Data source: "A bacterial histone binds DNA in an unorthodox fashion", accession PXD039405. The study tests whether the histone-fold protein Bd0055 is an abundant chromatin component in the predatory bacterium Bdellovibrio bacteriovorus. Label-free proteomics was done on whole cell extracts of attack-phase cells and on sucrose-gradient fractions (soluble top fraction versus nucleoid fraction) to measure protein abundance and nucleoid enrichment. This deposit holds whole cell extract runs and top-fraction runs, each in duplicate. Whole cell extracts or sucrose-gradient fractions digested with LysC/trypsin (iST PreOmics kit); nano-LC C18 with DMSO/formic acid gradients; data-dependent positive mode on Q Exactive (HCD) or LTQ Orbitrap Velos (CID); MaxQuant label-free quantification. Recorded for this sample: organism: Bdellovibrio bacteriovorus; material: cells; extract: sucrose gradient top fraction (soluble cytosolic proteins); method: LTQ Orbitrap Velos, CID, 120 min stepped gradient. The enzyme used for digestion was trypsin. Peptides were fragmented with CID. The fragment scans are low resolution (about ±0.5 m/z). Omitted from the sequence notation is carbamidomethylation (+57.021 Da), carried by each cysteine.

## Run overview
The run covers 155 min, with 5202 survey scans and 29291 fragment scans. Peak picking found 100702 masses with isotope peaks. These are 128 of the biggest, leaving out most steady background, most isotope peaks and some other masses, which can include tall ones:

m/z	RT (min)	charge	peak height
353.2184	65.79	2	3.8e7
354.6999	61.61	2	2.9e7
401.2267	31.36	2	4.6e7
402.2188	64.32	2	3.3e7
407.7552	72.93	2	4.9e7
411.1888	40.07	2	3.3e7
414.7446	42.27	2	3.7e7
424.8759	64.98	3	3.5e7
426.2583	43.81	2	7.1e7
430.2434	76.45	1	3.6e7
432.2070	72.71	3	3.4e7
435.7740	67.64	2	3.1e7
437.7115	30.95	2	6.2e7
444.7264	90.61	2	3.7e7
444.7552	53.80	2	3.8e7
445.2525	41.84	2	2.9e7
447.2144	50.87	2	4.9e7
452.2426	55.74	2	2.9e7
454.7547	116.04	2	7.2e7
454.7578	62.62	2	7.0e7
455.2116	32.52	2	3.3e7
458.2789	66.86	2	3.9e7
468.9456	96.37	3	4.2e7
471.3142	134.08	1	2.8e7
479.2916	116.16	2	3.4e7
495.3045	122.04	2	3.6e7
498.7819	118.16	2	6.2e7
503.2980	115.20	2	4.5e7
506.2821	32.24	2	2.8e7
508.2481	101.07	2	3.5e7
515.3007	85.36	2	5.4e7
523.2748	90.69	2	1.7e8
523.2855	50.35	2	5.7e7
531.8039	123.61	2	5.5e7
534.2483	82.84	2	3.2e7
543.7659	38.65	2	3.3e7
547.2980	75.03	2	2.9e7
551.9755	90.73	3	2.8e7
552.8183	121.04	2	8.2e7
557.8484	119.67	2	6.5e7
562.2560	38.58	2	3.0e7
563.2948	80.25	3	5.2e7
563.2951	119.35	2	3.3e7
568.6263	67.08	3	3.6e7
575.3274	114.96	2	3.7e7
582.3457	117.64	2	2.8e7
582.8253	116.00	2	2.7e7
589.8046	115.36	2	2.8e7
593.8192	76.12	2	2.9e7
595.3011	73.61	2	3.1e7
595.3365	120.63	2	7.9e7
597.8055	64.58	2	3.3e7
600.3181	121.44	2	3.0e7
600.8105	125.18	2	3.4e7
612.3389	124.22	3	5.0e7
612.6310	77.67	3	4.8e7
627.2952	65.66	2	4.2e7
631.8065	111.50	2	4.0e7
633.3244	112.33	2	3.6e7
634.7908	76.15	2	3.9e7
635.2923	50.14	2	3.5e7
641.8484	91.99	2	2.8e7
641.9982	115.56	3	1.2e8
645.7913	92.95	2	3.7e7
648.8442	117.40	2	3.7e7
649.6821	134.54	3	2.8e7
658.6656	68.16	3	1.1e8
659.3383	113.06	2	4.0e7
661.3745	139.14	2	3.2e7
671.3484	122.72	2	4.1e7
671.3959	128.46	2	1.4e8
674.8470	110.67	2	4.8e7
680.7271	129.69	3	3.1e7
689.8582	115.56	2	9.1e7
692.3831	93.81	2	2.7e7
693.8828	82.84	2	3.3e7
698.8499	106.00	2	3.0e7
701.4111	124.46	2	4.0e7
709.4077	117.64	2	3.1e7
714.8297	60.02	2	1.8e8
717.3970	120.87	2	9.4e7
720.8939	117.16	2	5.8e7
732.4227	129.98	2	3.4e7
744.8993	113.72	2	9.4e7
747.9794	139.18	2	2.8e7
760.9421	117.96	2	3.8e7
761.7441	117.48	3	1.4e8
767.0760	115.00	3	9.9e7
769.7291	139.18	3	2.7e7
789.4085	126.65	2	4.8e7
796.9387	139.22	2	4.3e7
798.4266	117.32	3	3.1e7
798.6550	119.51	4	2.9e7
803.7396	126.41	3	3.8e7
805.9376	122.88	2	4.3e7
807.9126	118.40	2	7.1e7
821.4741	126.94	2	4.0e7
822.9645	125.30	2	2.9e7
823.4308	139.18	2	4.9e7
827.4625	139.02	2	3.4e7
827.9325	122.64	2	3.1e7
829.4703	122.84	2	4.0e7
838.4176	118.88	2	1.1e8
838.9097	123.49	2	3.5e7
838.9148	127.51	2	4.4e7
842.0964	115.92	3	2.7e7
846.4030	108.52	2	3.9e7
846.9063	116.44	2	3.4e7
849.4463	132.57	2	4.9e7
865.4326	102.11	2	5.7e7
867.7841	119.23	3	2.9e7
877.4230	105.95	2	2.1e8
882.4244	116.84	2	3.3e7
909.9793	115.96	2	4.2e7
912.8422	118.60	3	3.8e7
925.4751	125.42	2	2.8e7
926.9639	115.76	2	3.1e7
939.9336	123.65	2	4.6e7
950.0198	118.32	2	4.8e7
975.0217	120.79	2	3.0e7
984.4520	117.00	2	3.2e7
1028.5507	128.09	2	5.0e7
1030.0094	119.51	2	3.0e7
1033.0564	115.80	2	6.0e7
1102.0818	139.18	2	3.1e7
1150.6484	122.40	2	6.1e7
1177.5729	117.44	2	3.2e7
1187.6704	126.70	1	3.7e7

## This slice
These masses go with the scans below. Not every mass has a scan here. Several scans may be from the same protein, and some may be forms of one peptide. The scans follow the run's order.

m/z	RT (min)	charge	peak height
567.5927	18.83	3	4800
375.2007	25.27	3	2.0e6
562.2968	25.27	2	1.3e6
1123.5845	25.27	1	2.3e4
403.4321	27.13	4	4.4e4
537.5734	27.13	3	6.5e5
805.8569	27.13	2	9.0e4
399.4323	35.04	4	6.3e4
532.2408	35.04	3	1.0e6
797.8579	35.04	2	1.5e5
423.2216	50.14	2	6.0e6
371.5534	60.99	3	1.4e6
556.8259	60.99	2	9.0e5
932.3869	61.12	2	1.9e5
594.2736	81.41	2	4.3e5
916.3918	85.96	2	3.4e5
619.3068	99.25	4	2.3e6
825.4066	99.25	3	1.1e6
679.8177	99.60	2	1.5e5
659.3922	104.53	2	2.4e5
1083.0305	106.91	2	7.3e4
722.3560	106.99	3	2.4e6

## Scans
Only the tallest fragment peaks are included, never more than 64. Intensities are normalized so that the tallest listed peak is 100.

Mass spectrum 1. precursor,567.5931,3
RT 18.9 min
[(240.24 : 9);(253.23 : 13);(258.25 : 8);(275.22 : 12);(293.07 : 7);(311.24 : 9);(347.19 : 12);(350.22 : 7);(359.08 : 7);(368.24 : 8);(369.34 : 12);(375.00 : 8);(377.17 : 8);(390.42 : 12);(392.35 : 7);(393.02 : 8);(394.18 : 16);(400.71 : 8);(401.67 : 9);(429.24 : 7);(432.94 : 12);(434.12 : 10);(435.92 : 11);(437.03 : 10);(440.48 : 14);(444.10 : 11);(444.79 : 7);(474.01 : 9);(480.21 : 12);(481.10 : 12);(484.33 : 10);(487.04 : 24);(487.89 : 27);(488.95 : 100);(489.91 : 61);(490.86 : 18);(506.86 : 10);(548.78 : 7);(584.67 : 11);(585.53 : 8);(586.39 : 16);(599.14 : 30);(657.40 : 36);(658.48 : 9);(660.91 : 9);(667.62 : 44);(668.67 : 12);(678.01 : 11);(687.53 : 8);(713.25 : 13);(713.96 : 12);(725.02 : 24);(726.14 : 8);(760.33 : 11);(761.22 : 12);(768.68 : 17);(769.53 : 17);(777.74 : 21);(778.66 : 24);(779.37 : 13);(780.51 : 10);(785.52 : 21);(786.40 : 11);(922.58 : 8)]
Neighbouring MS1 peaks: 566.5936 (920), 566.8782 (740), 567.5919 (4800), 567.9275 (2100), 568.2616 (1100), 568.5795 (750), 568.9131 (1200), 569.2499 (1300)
Match: DHDHHHHQAAPAAEK [99%]
Protein: Probable signale peptide (Bd2606, Q6MK10)
Peaks accounted for: [(347.19, "y3"), (586.39, "y6"), (657.40, "y7"), (785.52, "y8"), (922.58, "y9"), (599.14, "y11^2"), (667.62, "y12^2"), (725.02, "y13^2"), (368.24, "b3"), (779.37, "b6"), (678.01, "b12^2"), (350.22, "b3-18"), (253.23, "b2 or b4^2"), (258.25, "y2-18 or y5^2"), (658.48, "y7+i"), (786.40, "y8+i")]

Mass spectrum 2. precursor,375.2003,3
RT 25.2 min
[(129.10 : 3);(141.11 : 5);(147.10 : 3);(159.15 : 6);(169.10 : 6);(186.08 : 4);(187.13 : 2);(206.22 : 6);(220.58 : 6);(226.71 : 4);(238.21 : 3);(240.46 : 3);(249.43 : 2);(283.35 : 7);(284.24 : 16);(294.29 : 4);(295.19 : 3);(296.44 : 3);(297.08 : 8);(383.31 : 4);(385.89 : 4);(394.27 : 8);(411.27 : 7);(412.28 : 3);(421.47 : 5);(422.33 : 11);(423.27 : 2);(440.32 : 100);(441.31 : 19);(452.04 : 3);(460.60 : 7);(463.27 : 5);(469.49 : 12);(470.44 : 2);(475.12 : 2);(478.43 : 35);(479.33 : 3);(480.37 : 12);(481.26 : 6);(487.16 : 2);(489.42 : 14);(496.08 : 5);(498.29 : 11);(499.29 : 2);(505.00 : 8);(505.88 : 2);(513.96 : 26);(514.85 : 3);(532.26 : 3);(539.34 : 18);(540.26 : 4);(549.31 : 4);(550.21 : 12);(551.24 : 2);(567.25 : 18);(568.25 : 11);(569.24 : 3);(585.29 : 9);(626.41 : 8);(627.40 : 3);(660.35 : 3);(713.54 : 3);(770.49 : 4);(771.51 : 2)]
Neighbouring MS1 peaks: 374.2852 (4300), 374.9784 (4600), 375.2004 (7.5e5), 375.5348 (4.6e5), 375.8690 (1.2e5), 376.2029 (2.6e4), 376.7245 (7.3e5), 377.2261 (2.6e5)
Match: PANAGSSVGVHK [99%]
Protein: D-alanine--D-alanine ligase (ddl, Q6MQ94)
Peaks accounted for: [(147.10, "y1"), (284.24, "y2"), (383.31, "y3"), (440.32, "y4"), (539.34, "y5"), (626.41, "y6"), (713.54, "y7"), (770.49, "y8"), (385.89, "y8^2"), (478.43, "y10^2"), (513.96, "y11^2"), (169.10, "b2"), (411.27, "b5"), (498.29, "b6"), (585.29, "b7"), (489.42, "b11^2"), (129.10, "y1-18"), (422.33, "y4-18"), (469.49, "y10-18^2"), (394.27, "b5-17"), (567.25, "b7-18"), (480.37, "b11-18^2"), (141.11, "a2"), (441.31, "y4+i"), (499.29, "b6+i"), (540.26, "y5+i"), (627.40, "y6+i"), (771.51, "y8+i")]

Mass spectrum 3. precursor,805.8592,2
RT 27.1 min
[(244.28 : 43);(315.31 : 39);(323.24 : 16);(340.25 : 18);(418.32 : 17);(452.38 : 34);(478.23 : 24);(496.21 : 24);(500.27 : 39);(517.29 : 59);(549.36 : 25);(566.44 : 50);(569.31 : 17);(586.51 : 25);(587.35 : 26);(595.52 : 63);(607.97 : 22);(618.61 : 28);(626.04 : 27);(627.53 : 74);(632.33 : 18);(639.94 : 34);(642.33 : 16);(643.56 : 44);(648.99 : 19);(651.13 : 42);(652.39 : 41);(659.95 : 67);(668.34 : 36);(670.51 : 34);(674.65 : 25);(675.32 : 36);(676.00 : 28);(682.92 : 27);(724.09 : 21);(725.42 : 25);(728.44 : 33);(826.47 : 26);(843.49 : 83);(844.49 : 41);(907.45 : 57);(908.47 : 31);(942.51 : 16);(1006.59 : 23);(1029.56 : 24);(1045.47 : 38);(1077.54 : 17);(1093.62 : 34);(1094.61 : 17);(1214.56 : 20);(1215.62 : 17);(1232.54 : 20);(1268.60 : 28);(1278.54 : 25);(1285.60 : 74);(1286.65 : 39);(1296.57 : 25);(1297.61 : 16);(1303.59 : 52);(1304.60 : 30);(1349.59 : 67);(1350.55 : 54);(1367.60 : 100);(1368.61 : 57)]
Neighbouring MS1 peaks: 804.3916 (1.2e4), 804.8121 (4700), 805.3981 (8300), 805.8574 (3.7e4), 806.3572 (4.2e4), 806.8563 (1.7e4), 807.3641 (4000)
Match: EVECSVM[Oxidation]GHNHAPK [99%]
Protein: D-alanine--D-alanine ligase (ddl, Q6MQ94)
Peaks accounted for: [(244.28, "y2"), (315.31, "y3"), (452.38, "y4"), (566.44, "y5"), (907.45, "y8"), (1006.59, "y9"), (1093.62, "y10"), (627.53, "y11^2"), (1045.47, "b9"), (1296.57, "b11"), (648.99, "b11^2"), (1367.60, "b12"), (549.36, "y5-17"), (682.92, "y12-18^2"), (340.25, "b3-18"), (500.27, "b4-18"), (587.35, "b5-18"), (1278.54, "b11-18"), (1349.59, "b12-18"), (1268.60, "a11"), (1094.61, "y10+i"), (1297.61, "b11+i"), (1350.55, "b12-18+i"), (1368.61, "b12+i")]

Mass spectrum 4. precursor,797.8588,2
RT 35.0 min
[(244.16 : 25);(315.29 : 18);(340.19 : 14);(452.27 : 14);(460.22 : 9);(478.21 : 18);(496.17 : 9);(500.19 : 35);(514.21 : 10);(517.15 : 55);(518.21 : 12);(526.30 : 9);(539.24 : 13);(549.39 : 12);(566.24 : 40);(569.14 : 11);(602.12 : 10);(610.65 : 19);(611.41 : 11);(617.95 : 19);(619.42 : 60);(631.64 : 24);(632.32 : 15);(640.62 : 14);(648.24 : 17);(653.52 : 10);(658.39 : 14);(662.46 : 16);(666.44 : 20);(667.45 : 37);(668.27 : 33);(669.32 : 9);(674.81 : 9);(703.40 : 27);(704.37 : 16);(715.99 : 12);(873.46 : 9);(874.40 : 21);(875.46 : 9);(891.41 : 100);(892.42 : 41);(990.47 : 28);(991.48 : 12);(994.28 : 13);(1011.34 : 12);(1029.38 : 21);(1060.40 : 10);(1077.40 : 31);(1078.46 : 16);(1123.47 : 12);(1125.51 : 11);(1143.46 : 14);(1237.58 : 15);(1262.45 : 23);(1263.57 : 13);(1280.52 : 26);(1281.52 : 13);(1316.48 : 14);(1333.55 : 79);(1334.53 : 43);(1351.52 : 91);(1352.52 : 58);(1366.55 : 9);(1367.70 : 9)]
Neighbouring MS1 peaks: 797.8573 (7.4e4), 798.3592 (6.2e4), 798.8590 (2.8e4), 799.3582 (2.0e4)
Against scan 3, the neutral mass is about 16.00 Da lighter. Shared peaks include that scan's y2, y3, y4 and y5. Moved by the same mass: that scan's b9 to 1029.38, b11 to 1280.52, b12 to 1351.52, y8 to 891.41, y9 to 990.47.
Match: EVECSVMGHNHAPK [99%]
Protein: D-alanine--D-alanine ligase (ddl, Q6MQ94)
Peaks accounted for: [(244.16, "y2"), (315.29, "y3"), (452.27, "y4"), (566.24, "y5"), (703.40, "y6"), (891.41, "y8"), (990.47, "y9"), (1077.40, "y10"), (539.24, "y10^2"), (1237.58, "y11"), (619.42, "y11^2"), (1366.55, "y12"), (518.21, "b4"), (1029.38, "b9"), (1143.46, "b10"), (1280.52, "b11"), (1351.52, "b12"), (340.19, "b3-18"), (500.19, "b4-18"), (1011.34, "b9-18"), (1125.51, "b10-18"), (1262.45, "b11-18"), (1333.55, "b12-18"), (874.40, "y8-17 or b8-18"), (991.48, "y9+i"), (1078.46, "y10+i"), (1263.57, "b11-18+i"), (1281.52, "b11+i"), (1334.53, "b12-18+i"), (1352.52, "b12+i"), (1367.70, "y12+i")]

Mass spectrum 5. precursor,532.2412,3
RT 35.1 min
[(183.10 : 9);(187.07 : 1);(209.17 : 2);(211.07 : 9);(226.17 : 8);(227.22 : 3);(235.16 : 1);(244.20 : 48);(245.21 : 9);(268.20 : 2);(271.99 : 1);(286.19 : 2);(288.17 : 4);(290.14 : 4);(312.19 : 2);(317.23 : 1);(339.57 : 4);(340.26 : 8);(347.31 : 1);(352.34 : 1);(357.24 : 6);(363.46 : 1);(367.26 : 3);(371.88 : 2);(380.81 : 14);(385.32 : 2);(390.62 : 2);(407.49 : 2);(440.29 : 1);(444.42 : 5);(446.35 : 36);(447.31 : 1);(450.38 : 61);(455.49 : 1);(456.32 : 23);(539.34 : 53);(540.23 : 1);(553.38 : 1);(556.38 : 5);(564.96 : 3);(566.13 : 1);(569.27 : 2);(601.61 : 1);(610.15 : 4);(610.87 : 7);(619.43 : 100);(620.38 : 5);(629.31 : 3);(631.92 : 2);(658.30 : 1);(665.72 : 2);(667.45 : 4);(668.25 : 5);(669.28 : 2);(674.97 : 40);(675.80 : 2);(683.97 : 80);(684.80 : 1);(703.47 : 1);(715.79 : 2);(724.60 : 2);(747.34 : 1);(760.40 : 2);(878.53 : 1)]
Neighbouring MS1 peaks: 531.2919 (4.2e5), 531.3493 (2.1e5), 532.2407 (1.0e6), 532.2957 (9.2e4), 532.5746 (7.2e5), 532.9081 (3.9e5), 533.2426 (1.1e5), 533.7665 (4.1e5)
Same neutral mass as scan 4, in a different charge state and at about the same time. Recurring here: scan 4's y2, y10^2 and y11^2.
Match: EVECSVMGHNHAPK [99%]
Protein: D-alanine--D-alanine ligase (ddl, Q6MQ94)
Peaks accounted for: [(244.20, "y2"), (760.40, "y7"), (380.81, "y7^2"), (446.35, "y8^2"), (539.34, "y10^2"), (619.43, "y11^2"), (683.97, "y12^2"), (456.32, "y12^3"), (226.17, "y2-18"), (674.97, "y12-18^2"), (211.07, "b2-18"), (340.26, "b3-18"), (667.45, "b12-18^2")]

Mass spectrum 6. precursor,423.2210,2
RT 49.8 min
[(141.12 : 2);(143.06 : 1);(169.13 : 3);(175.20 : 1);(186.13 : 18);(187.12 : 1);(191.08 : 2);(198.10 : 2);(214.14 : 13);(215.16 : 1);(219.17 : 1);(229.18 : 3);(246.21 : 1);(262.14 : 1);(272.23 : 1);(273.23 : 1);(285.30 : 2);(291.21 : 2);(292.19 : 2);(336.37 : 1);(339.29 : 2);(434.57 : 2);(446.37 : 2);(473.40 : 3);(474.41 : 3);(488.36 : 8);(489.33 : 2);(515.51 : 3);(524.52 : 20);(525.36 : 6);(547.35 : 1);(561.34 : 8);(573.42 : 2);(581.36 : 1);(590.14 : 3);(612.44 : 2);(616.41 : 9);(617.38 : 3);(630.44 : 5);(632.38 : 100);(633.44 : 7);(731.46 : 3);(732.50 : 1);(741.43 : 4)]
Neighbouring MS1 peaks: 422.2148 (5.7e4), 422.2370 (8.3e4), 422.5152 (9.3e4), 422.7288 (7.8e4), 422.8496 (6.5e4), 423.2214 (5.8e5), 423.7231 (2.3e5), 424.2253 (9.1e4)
Match: NVADALDK [75%]
Protein: D-alanine--D-alanine ligase (ddl, Q6MQ94), if the peptide is right
Peaks accounted for: [(561.34, "y5"), (632.38, "y6"), (731.46, "y7"), (214.14, "b2"), (186.13, "a2"), (633.44, "y6+i"), (732.50, "y7+i")]

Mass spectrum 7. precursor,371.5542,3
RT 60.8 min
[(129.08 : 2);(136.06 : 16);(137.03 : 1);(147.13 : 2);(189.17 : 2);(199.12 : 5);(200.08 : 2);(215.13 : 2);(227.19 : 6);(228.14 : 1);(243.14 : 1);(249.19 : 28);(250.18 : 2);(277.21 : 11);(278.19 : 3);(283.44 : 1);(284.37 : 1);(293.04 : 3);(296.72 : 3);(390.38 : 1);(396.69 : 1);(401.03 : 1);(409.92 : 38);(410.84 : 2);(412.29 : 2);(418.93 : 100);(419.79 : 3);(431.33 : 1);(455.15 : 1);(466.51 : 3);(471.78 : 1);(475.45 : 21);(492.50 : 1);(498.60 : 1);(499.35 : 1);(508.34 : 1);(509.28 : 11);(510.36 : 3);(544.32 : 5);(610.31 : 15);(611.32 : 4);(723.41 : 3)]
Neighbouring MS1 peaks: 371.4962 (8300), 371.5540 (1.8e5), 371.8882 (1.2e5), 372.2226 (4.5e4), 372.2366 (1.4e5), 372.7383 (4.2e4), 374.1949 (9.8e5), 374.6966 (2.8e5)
Match: YLLLTPHQK [99%]
Protein: D-alanine--D-alanine ligase (ddl, Q6MQ94)
Peaks accounted for: [(147.13, "y1"), (412.29, "y3"), (509.28, "y4"), (610.31, "y5"), (723.41, "y6"), (418.93, "y7^2"), (475.45, "y8^2"), (277.21, "b2"), (129.08, "y1-18"), (296.72, "y5-18^2"), (409.92, "y7-18^2"), (249.19, "a2"), (136.06, "imm Y"), (510.36, "y4+i"), (611.32, "y5+i")]

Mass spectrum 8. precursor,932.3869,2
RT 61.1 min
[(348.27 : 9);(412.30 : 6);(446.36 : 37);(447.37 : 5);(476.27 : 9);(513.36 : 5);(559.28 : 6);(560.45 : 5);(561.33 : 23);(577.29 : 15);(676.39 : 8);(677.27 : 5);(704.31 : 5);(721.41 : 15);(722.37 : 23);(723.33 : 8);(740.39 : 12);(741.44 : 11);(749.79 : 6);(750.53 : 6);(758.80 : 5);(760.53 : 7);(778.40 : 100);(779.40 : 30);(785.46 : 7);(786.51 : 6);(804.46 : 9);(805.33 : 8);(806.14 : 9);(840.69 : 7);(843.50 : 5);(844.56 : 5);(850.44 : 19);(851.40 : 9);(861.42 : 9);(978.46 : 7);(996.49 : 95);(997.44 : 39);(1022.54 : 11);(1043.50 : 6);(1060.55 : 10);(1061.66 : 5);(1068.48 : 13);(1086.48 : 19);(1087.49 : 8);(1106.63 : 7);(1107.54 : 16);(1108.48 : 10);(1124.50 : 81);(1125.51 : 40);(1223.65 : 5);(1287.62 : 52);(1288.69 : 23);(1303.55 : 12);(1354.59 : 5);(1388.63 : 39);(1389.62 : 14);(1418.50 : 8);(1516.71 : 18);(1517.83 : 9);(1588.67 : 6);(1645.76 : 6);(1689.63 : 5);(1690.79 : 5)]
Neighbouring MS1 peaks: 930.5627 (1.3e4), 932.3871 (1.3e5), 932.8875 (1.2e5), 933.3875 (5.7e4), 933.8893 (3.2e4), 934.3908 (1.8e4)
Match: M[Oxidation]AEQTYQAM[Oxidation]GCDGLTR [99%]
Protein: D-alanine--D-alanine ligase (ddl, Q6MQ94)
Peaks accounted for: [(446.36, "y4"), (561.33, "y5"), (721.41, "y6"), (778.40, "y7"), (996.49, "y9"), (1124.50, "y10"), (1287.62, "y11"), (1388.63, "y12"), (1516.71, "y13"), (758.80, "y13^2"), (1645.76, "y14"), (348.27, "b3"), (476.27, "b4"), (577.29, "b5"), (740.39, "b6"), (1086.48, "b9"), (1303.55, "b11"), (1418.50, "b12"), (1588.67, "b14"), (1689.63, "b15"), (704.31, "y6-17"), (760.53, "y7-18"), (978.46, "y9-18"), (1106.63, "y10-18"), (1107.54, "y10-17"), (559.28, "b5-18"), (722.37, "b6-18"), (850.44, "b7-18"), (1068.48, "b9-18"), (447.37, "y4+i"), (779.40, "y7+i"), (997.44, "y9+i"), (1087.49, "b9+i"), (1108.48, "y10-17+i"), (1125.51, "y10+i"), (1288.69, "y11+i"), (1389.62, "y12+i"), (1517.83, "y13+i"), (1690.79, "b15+i")]

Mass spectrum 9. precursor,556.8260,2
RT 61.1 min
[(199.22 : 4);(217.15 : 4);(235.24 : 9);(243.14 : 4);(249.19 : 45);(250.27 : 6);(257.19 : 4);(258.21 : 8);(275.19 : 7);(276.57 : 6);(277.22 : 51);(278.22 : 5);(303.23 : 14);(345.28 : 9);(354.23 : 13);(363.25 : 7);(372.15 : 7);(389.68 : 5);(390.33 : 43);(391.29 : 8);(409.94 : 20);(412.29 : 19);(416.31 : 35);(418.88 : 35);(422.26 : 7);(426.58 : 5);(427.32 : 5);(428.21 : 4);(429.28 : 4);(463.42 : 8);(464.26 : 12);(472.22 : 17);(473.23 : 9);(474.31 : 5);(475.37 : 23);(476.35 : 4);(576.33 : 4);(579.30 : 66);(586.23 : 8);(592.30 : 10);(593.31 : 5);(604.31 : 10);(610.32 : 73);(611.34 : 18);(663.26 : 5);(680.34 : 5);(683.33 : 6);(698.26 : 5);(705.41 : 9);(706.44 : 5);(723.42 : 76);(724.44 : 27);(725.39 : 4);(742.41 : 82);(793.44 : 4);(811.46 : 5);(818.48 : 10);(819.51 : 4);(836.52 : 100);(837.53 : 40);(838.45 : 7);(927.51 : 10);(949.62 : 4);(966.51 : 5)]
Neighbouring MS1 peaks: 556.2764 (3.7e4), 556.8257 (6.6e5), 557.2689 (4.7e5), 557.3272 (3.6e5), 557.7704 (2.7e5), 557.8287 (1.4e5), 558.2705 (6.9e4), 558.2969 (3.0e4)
The same neutral mass as scan 7, at another charge and at about the same time. Shared peaks include scan 7's b2, y3, y5, y6 and y7^2.
Match: YLLLTPHQK [99%]
Protein: D-alanine--D-alanine ligase (ddl, Q6MQ94)
Peaks accounted for: [(275.19, "y2"), (412.29, "y3"), (610.32, "y5"), (723.42, "y6"), (836.52, "y7"), (418.88, "y7^2"), (277.22, "b2"), (390.33, "b3"), (604.31, "b5"), (966.51, "b8"), (257.19, "y2-18"), (258.21, "y2-17"), (592.30, "y5-18"), (705.41, "y6-18"), (818.48, "y7-18"), (409.94, "y7-18^2"), (372.15, "b3-18"), (249.19, "a2"), (475.37, "y8^2 or a4"), (391.29, "b3+i"), (611.34, "y5+i"), (724.44, "y6+i"), (837.53, "y7+i")]

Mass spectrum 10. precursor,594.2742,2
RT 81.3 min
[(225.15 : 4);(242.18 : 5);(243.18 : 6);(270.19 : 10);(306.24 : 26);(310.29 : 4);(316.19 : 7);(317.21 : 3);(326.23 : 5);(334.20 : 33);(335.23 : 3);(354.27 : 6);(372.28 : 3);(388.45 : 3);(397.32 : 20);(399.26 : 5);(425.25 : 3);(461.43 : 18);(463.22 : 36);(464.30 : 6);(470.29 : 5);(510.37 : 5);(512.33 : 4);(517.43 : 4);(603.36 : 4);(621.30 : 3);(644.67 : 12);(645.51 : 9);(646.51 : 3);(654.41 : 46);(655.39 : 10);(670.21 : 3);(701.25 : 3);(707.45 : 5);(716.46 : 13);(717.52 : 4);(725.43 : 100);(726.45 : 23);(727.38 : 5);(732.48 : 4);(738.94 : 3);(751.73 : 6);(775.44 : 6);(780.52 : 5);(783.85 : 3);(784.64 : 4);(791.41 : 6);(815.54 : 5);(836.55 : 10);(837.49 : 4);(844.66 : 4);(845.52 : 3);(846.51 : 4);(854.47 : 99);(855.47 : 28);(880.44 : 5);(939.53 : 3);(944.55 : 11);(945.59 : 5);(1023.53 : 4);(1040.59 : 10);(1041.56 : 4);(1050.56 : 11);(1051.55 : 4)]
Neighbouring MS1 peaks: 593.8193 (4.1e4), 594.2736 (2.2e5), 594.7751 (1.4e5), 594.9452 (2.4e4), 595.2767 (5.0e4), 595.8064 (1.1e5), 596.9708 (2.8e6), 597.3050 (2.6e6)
Match: M[Oxidation]WEASGLSYK [99%]
Protein: D-alanine--D-alanine ligase (ddl, Q6MQ94)
Peaks accounted for: [(310.29, "y2"), (397.32, "y3"), (510.37, "y4"), (654.41, "y6"), (725.43, "y7"), (854.47, "y8"), (1040.59, "y9"), (334.20, "b2"), (463.22, "b3"), (621.30, "b5"), (791.41, "b7"), (707.45, "y7-18"), (836.55, "y8-18"), (316.19, "b2-18"), (603.36, "b5-18"), (306.24, "a2"), (464.30, "b3+i"), (655.39, "y6+i"), (726.45, "y7+i"), (855.47, "y8+i")]

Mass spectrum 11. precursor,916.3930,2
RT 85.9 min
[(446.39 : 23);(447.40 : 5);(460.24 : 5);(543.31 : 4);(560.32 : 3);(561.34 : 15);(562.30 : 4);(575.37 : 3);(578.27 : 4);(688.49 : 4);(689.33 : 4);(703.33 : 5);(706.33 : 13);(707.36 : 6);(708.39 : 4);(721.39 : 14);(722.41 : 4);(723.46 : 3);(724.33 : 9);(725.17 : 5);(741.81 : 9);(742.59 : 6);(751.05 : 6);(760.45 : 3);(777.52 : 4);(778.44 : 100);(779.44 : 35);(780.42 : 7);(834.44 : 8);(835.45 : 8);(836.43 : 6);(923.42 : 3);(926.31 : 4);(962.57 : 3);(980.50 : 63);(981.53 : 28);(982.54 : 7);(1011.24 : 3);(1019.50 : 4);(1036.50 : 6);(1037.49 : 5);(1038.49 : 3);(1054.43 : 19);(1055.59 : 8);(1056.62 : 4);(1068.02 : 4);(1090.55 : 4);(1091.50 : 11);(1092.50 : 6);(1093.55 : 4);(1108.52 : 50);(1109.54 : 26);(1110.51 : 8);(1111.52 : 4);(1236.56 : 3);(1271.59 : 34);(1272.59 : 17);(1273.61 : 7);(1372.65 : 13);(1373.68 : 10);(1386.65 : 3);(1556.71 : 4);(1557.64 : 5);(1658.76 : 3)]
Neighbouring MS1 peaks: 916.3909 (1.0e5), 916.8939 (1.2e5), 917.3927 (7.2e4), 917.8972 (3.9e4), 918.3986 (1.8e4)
Against scan 8, the neutral mass is about 31.99 Da lighter. Recurring here: scan 8's y4, y6 and y7. Moved by the same mass: scan 8's b9 to 1054.43, b12 to 1386.65, b14 to 1556.71.
Match: MAEQTYQAMGCDGLTR [99%]
Protein: D-alanine--D-alanine ligase (ddl, Q6MQ94)
Peaks accounted for: [(446.39, "y4"), (721.39, "y6"), (778.44, "y7"), (980.50, "y9"), (1108.52, "y10"), (1271.59, "y11"), (1372.65, "y12"), (751.05, "y13^2"), (460.24, "b4"), (724.33, "b6"), (923.42, "b8"), (1054.43, "b9"), (1111.52, "b10"), (1386.65, "b12"), (1556.71, "b14"), (703.33, "y6-18"), (760.45, "y7-18"), (962.57, "y9-18"), (1090.55, "y10-18"), (1091.50, "y10-17"), (741.81, "y13-18^2"), (706.33, "b6-18"), (834.44, "b7-18"), (1036.50, "b9-18"), (561.34, "y5 or b5"), (447.40, "y4+i"), (722.41, "y6+i"), (725.17, "b6+i"), (779.44, "y7+i"), (981.53, "y9+i"), (1055.59, "b9+i"), (1092.50, "y10-17+i"), (1109.54, "y10+i"), (1272.59, "y11+i"), (1373.68, "y12+i")]

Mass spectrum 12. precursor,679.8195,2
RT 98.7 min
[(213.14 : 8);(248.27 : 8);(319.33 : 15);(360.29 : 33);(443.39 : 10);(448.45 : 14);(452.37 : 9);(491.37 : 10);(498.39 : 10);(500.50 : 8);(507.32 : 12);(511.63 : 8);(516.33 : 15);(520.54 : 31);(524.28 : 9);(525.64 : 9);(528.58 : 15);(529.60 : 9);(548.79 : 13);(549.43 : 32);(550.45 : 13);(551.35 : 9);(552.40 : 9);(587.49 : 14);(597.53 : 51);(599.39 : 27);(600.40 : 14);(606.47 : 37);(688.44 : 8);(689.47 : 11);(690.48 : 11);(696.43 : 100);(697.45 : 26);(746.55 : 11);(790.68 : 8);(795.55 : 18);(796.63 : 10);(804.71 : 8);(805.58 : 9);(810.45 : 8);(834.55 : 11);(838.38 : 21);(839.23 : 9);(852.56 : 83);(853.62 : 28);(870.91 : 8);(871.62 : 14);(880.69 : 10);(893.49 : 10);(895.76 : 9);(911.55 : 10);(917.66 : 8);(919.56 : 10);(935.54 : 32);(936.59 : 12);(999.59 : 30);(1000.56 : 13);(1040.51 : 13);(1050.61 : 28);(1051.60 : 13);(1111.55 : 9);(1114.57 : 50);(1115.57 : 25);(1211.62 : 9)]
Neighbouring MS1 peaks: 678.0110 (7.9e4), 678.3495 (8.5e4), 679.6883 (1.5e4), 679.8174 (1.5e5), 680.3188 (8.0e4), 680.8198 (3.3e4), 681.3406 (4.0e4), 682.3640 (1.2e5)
Match: FPDM[Oxidation]GVFTEATK [99%]
Protein: D-alanine--D-alanine ligase (ddl, Q6MQ94)
Peaks accounted for: [(248.27, "y2"), (319.33, "y3"), (448.45, "y4"), (549.43, "y5"), (696.43, "y6"), (795.55, "y7"), (852.56, "y8"), (999.59, "y9"), (500.50, "y9^2"), (1114.57, "y10"), (1211.62, "y11"), (606.47, "y11^2"), (360.29, "b3"), (507.32, "b4"), (810.45, "b7"), (911.55, "b8"), (1040.51, "b9"), (1111.55, "b10"), (834.55, "y8-18"), (597.53, "y11-18^2"), (893.49, "b8-18"), (550.45, "y5+i"), (697.45, "y6+i"), (796.63, "y7+i"), (853.62, "y8+i"), (1000.56, "y9+i"), (1115.57, "y10+i")]

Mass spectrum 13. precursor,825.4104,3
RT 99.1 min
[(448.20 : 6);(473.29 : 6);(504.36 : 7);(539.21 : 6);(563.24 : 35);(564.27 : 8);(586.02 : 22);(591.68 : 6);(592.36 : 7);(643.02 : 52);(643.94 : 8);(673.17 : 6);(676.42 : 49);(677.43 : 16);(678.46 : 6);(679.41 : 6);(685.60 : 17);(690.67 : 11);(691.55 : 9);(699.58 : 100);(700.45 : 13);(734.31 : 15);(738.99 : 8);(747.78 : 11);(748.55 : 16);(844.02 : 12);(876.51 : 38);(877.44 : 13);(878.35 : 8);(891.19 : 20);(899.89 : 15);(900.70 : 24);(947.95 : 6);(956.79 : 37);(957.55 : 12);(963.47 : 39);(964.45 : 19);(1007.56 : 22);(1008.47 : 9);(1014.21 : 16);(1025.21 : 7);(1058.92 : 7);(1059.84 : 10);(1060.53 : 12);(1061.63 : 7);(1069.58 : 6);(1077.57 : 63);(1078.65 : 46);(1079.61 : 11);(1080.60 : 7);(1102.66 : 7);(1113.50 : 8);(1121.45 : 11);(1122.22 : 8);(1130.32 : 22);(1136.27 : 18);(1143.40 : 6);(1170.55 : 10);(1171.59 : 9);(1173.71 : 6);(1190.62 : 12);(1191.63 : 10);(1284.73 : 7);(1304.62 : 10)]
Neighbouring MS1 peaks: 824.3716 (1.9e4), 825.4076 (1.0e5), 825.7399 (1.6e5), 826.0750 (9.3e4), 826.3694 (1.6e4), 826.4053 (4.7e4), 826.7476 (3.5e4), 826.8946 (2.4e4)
Match: SKPLHDESIYNLNSSLLDEDGK [90%]
Protein: Probable signale peptide (Bd2606, Q6MK10)
Peaks accounted for: [(448.20, "y4"), (563.24, "y5"), (676.42, "y6"), (876.51, "y8"), (963.47, "y9"), (1077.57, "y10"), (539.21, "y10^2"), (1190.62, "y11"), (1304.62, "y12"), (734.31, "y13^2"), (1025.21, "y18^2"), (1130.32, "y20^2"), (1007.56, "b9"), (504.36, "b9^2"), (1170.55, "b10"), (586.02, "b10^2"), (1284.73, "b11"), (643.02, "b11^2"), (699.58, "b12^2"), (899.89, "b16^2"), (1014.21, "b18^2"), (1136.27, "b20^2"), (1060.53, "y10-17"), (891.19, "b16-18^2"), (1069.58, "b19-18^2"), (956.79, "b17^2 or y17^2"), (564.27, "y5+i"), (677.43, "y6+i"), (964.45, "y9+i"), (1008.47, "b9+i"), (1061.63, "y10-17+i"), (1171.59, "b10+i"), (1191.63, "y11+i")]

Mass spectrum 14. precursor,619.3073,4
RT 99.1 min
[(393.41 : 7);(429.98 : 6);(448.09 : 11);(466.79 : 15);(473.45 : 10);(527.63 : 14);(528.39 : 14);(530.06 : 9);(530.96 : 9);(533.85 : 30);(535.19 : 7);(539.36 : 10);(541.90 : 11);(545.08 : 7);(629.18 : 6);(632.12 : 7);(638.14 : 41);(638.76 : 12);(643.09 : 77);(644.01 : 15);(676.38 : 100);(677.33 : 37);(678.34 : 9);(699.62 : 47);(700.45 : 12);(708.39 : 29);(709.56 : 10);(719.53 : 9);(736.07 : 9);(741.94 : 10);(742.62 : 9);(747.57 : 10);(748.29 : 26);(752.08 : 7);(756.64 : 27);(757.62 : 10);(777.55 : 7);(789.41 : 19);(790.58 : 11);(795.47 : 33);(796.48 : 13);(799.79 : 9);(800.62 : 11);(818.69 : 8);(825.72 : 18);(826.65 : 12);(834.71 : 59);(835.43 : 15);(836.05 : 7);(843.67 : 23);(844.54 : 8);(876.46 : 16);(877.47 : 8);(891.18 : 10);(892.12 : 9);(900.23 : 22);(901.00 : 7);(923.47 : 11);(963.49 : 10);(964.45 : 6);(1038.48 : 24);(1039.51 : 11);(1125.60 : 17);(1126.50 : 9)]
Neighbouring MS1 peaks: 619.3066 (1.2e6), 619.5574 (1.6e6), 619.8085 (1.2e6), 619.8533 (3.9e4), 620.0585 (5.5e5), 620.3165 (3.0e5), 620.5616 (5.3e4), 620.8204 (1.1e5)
The same neutral mass as scan 13, in a different charge state and at about the same time. The peaks in common include scan 13's b11^2, b12^2, b16^2, y4, y6, y8, y9 and y10^2.
Match: SKPLHDESIYNLNSSLLDEDGK [99%]
Protein: Probable signale peptide (Bd2606, Q6MK10)
Peaks accounted for: [(448.09, "y4"), (676.38, "y6"), (789.41, "y7"), (876.46, "y8"), (963.49, "y9"), (539.36, "y10^2"), (834.71, "y15^2"), (643.09, "b11^2"), (699.62, "b12^2"), (756.64, "b13^2"), (799.79, "b14^2"), (533.85, "b14^3"), (843.67, "b15^2"), (900.23, "b16^2"), (638.14, "b17^3"), (677.33, "y6+i"), (790.58, "y7+i"), (964.45, "y9+i")]

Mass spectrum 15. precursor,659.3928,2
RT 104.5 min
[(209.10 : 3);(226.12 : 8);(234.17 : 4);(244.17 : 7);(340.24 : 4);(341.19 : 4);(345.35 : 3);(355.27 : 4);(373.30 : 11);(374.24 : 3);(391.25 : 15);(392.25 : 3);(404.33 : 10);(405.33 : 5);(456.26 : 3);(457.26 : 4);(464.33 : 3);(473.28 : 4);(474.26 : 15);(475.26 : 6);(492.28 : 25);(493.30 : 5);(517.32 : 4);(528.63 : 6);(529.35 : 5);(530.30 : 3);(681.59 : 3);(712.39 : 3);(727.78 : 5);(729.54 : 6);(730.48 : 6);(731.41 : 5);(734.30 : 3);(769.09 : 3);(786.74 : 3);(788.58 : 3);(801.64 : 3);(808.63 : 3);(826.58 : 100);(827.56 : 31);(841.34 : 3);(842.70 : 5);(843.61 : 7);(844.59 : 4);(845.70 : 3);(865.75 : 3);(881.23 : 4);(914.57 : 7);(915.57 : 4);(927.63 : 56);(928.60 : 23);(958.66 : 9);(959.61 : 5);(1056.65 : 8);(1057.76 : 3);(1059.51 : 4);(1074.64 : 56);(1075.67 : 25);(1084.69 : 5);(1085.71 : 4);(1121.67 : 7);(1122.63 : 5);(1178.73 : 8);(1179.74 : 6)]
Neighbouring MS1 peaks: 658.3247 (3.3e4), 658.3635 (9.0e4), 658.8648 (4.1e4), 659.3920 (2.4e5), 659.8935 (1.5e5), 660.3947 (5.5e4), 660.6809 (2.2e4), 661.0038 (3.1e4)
Match: DKFTPVLIGISK [99%]
Protein: D-alanine--D-alanine ligase (ddl, Q6MQ94)
Peaks accounted for: [(234.17, "y2"), (404.33, "y4"), (517.32, "y5"), (729.54, "y7"), (826.58, "y8"), (927.63, "y9"), (1074.64, "y10"), (244.17, "b2"), (391.25, "b3"), (492.28, "b4"), (801.64, "b7"), (914.57, "b8"), (1084.69, "b10"), (808.63, "y8-18"), (226.12, "b2-18"), (373.30, "b3-18"), (474.26, "b4-18"), (392.25, "b3+i"), (493.30, "b4+i"), (827.56, "y8+i"), (915.57, "b8+i"), (928.60, "y9+i"), (1075.67, "y10+i"), (1085.71, "b10+i")]

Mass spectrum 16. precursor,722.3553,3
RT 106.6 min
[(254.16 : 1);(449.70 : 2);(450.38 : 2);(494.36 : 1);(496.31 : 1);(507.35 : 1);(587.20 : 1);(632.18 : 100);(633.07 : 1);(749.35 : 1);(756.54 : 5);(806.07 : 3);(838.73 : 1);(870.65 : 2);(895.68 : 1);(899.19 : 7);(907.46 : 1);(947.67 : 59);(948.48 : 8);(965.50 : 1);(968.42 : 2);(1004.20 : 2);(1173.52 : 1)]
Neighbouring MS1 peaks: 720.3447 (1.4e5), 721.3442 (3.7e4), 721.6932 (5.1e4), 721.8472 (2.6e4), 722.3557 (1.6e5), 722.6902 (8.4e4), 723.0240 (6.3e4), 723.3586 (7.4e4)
Match: ASLPGEVIPQHEFYSYEAK [90%]
Protein: D-alanine--D-alanine ligase (ddl, Q6MQ94)
Peaks accounted for: [(1173.52, "y9"), (756.54, "y12^2"), (806.07, "y13^2"), (870.65, "y14^2"), (899.19, "y15^2"), (947.67, "y16^2"), (632.18, "y16^3")]

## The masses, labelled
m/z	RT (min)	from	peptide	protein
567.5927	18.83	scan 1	DHDHHHHQAAPAAEK	Probable signale peptide (Q6MK10)
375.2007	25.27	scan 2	PANAGSSVGVHK	ddl
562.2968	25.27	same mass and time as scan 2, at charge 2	PANAGSSVGVHK	ddl
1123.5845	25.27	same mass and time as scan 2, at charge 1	PANAGSSVGVHK	ddl
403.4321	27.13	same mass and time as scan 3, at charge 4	EVECSVM[Oxidation]GHNHAPK	ddl
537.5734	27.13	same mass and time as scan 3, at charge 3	EVECSVM[Oxidation]GHNHAPK	ddl
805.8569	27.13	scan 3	EVECSVM[Oxidation]GHNHAPK	ddl
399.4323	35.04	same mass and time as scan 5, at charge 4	EVECSVMGHNHAPK	ddl
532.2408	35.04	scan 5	EVECSVMGHNHAPK	ddl
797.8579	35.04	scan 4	EVECSVMGHNHAPK	ddl
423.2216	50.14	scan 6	NVADALDK (uncertain)	ddl, if the peptide is right
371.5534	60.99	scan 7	YLLLTPHQK	ddl
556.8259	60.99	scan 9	YLLLTPHQK	ddl
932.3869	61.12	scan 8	M[Oxidation]AEQTYQAM[Oxidation]GCDGLTR	ddl
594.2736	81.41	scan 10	M[Oxidation]WEASGLSYK	ddl
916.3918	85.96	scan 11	MAEQTYQAMGCDGLTR	ddl
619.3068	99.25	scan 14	SKPLHDESIYNLNSSLLDEDGK	Probable signale peptide (Q6MK10)
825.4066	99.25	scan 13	SKPLHDESIYNLNSSLLDEDGK	Probable signale peptide (Q6MK10)
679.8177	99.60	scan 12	FPDM[Oxidation]GVFTEATK	ddl
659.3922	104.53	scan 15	DKFTPVLIGISK	ddl
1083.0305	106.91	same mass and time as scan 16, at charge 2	ASLPGEVIPQHEFYSYEAK	ddl
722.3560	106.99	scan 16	ASLPGEVIPQHEFYSYEAK	ddl

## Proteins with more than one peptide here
- Scans 1, 13 and 14: 2 peptides of Probable signale peptide (Bd2606, Q6MK10). These scans cover residues 23-59 of its 200 residues.
- Scans 2, 3, 4, 5, 7, 8, 9, 10, 11, 12, 15 and 16: 8 peptides of D-alanine--D-alanine ligase (ddl, Q6MQ94). These scans cover residues 35-46, 53-64, 158-166, 184-195, 226-258, 284-299 and 330-339 of its 365 residues. Scan 6 may belong here too.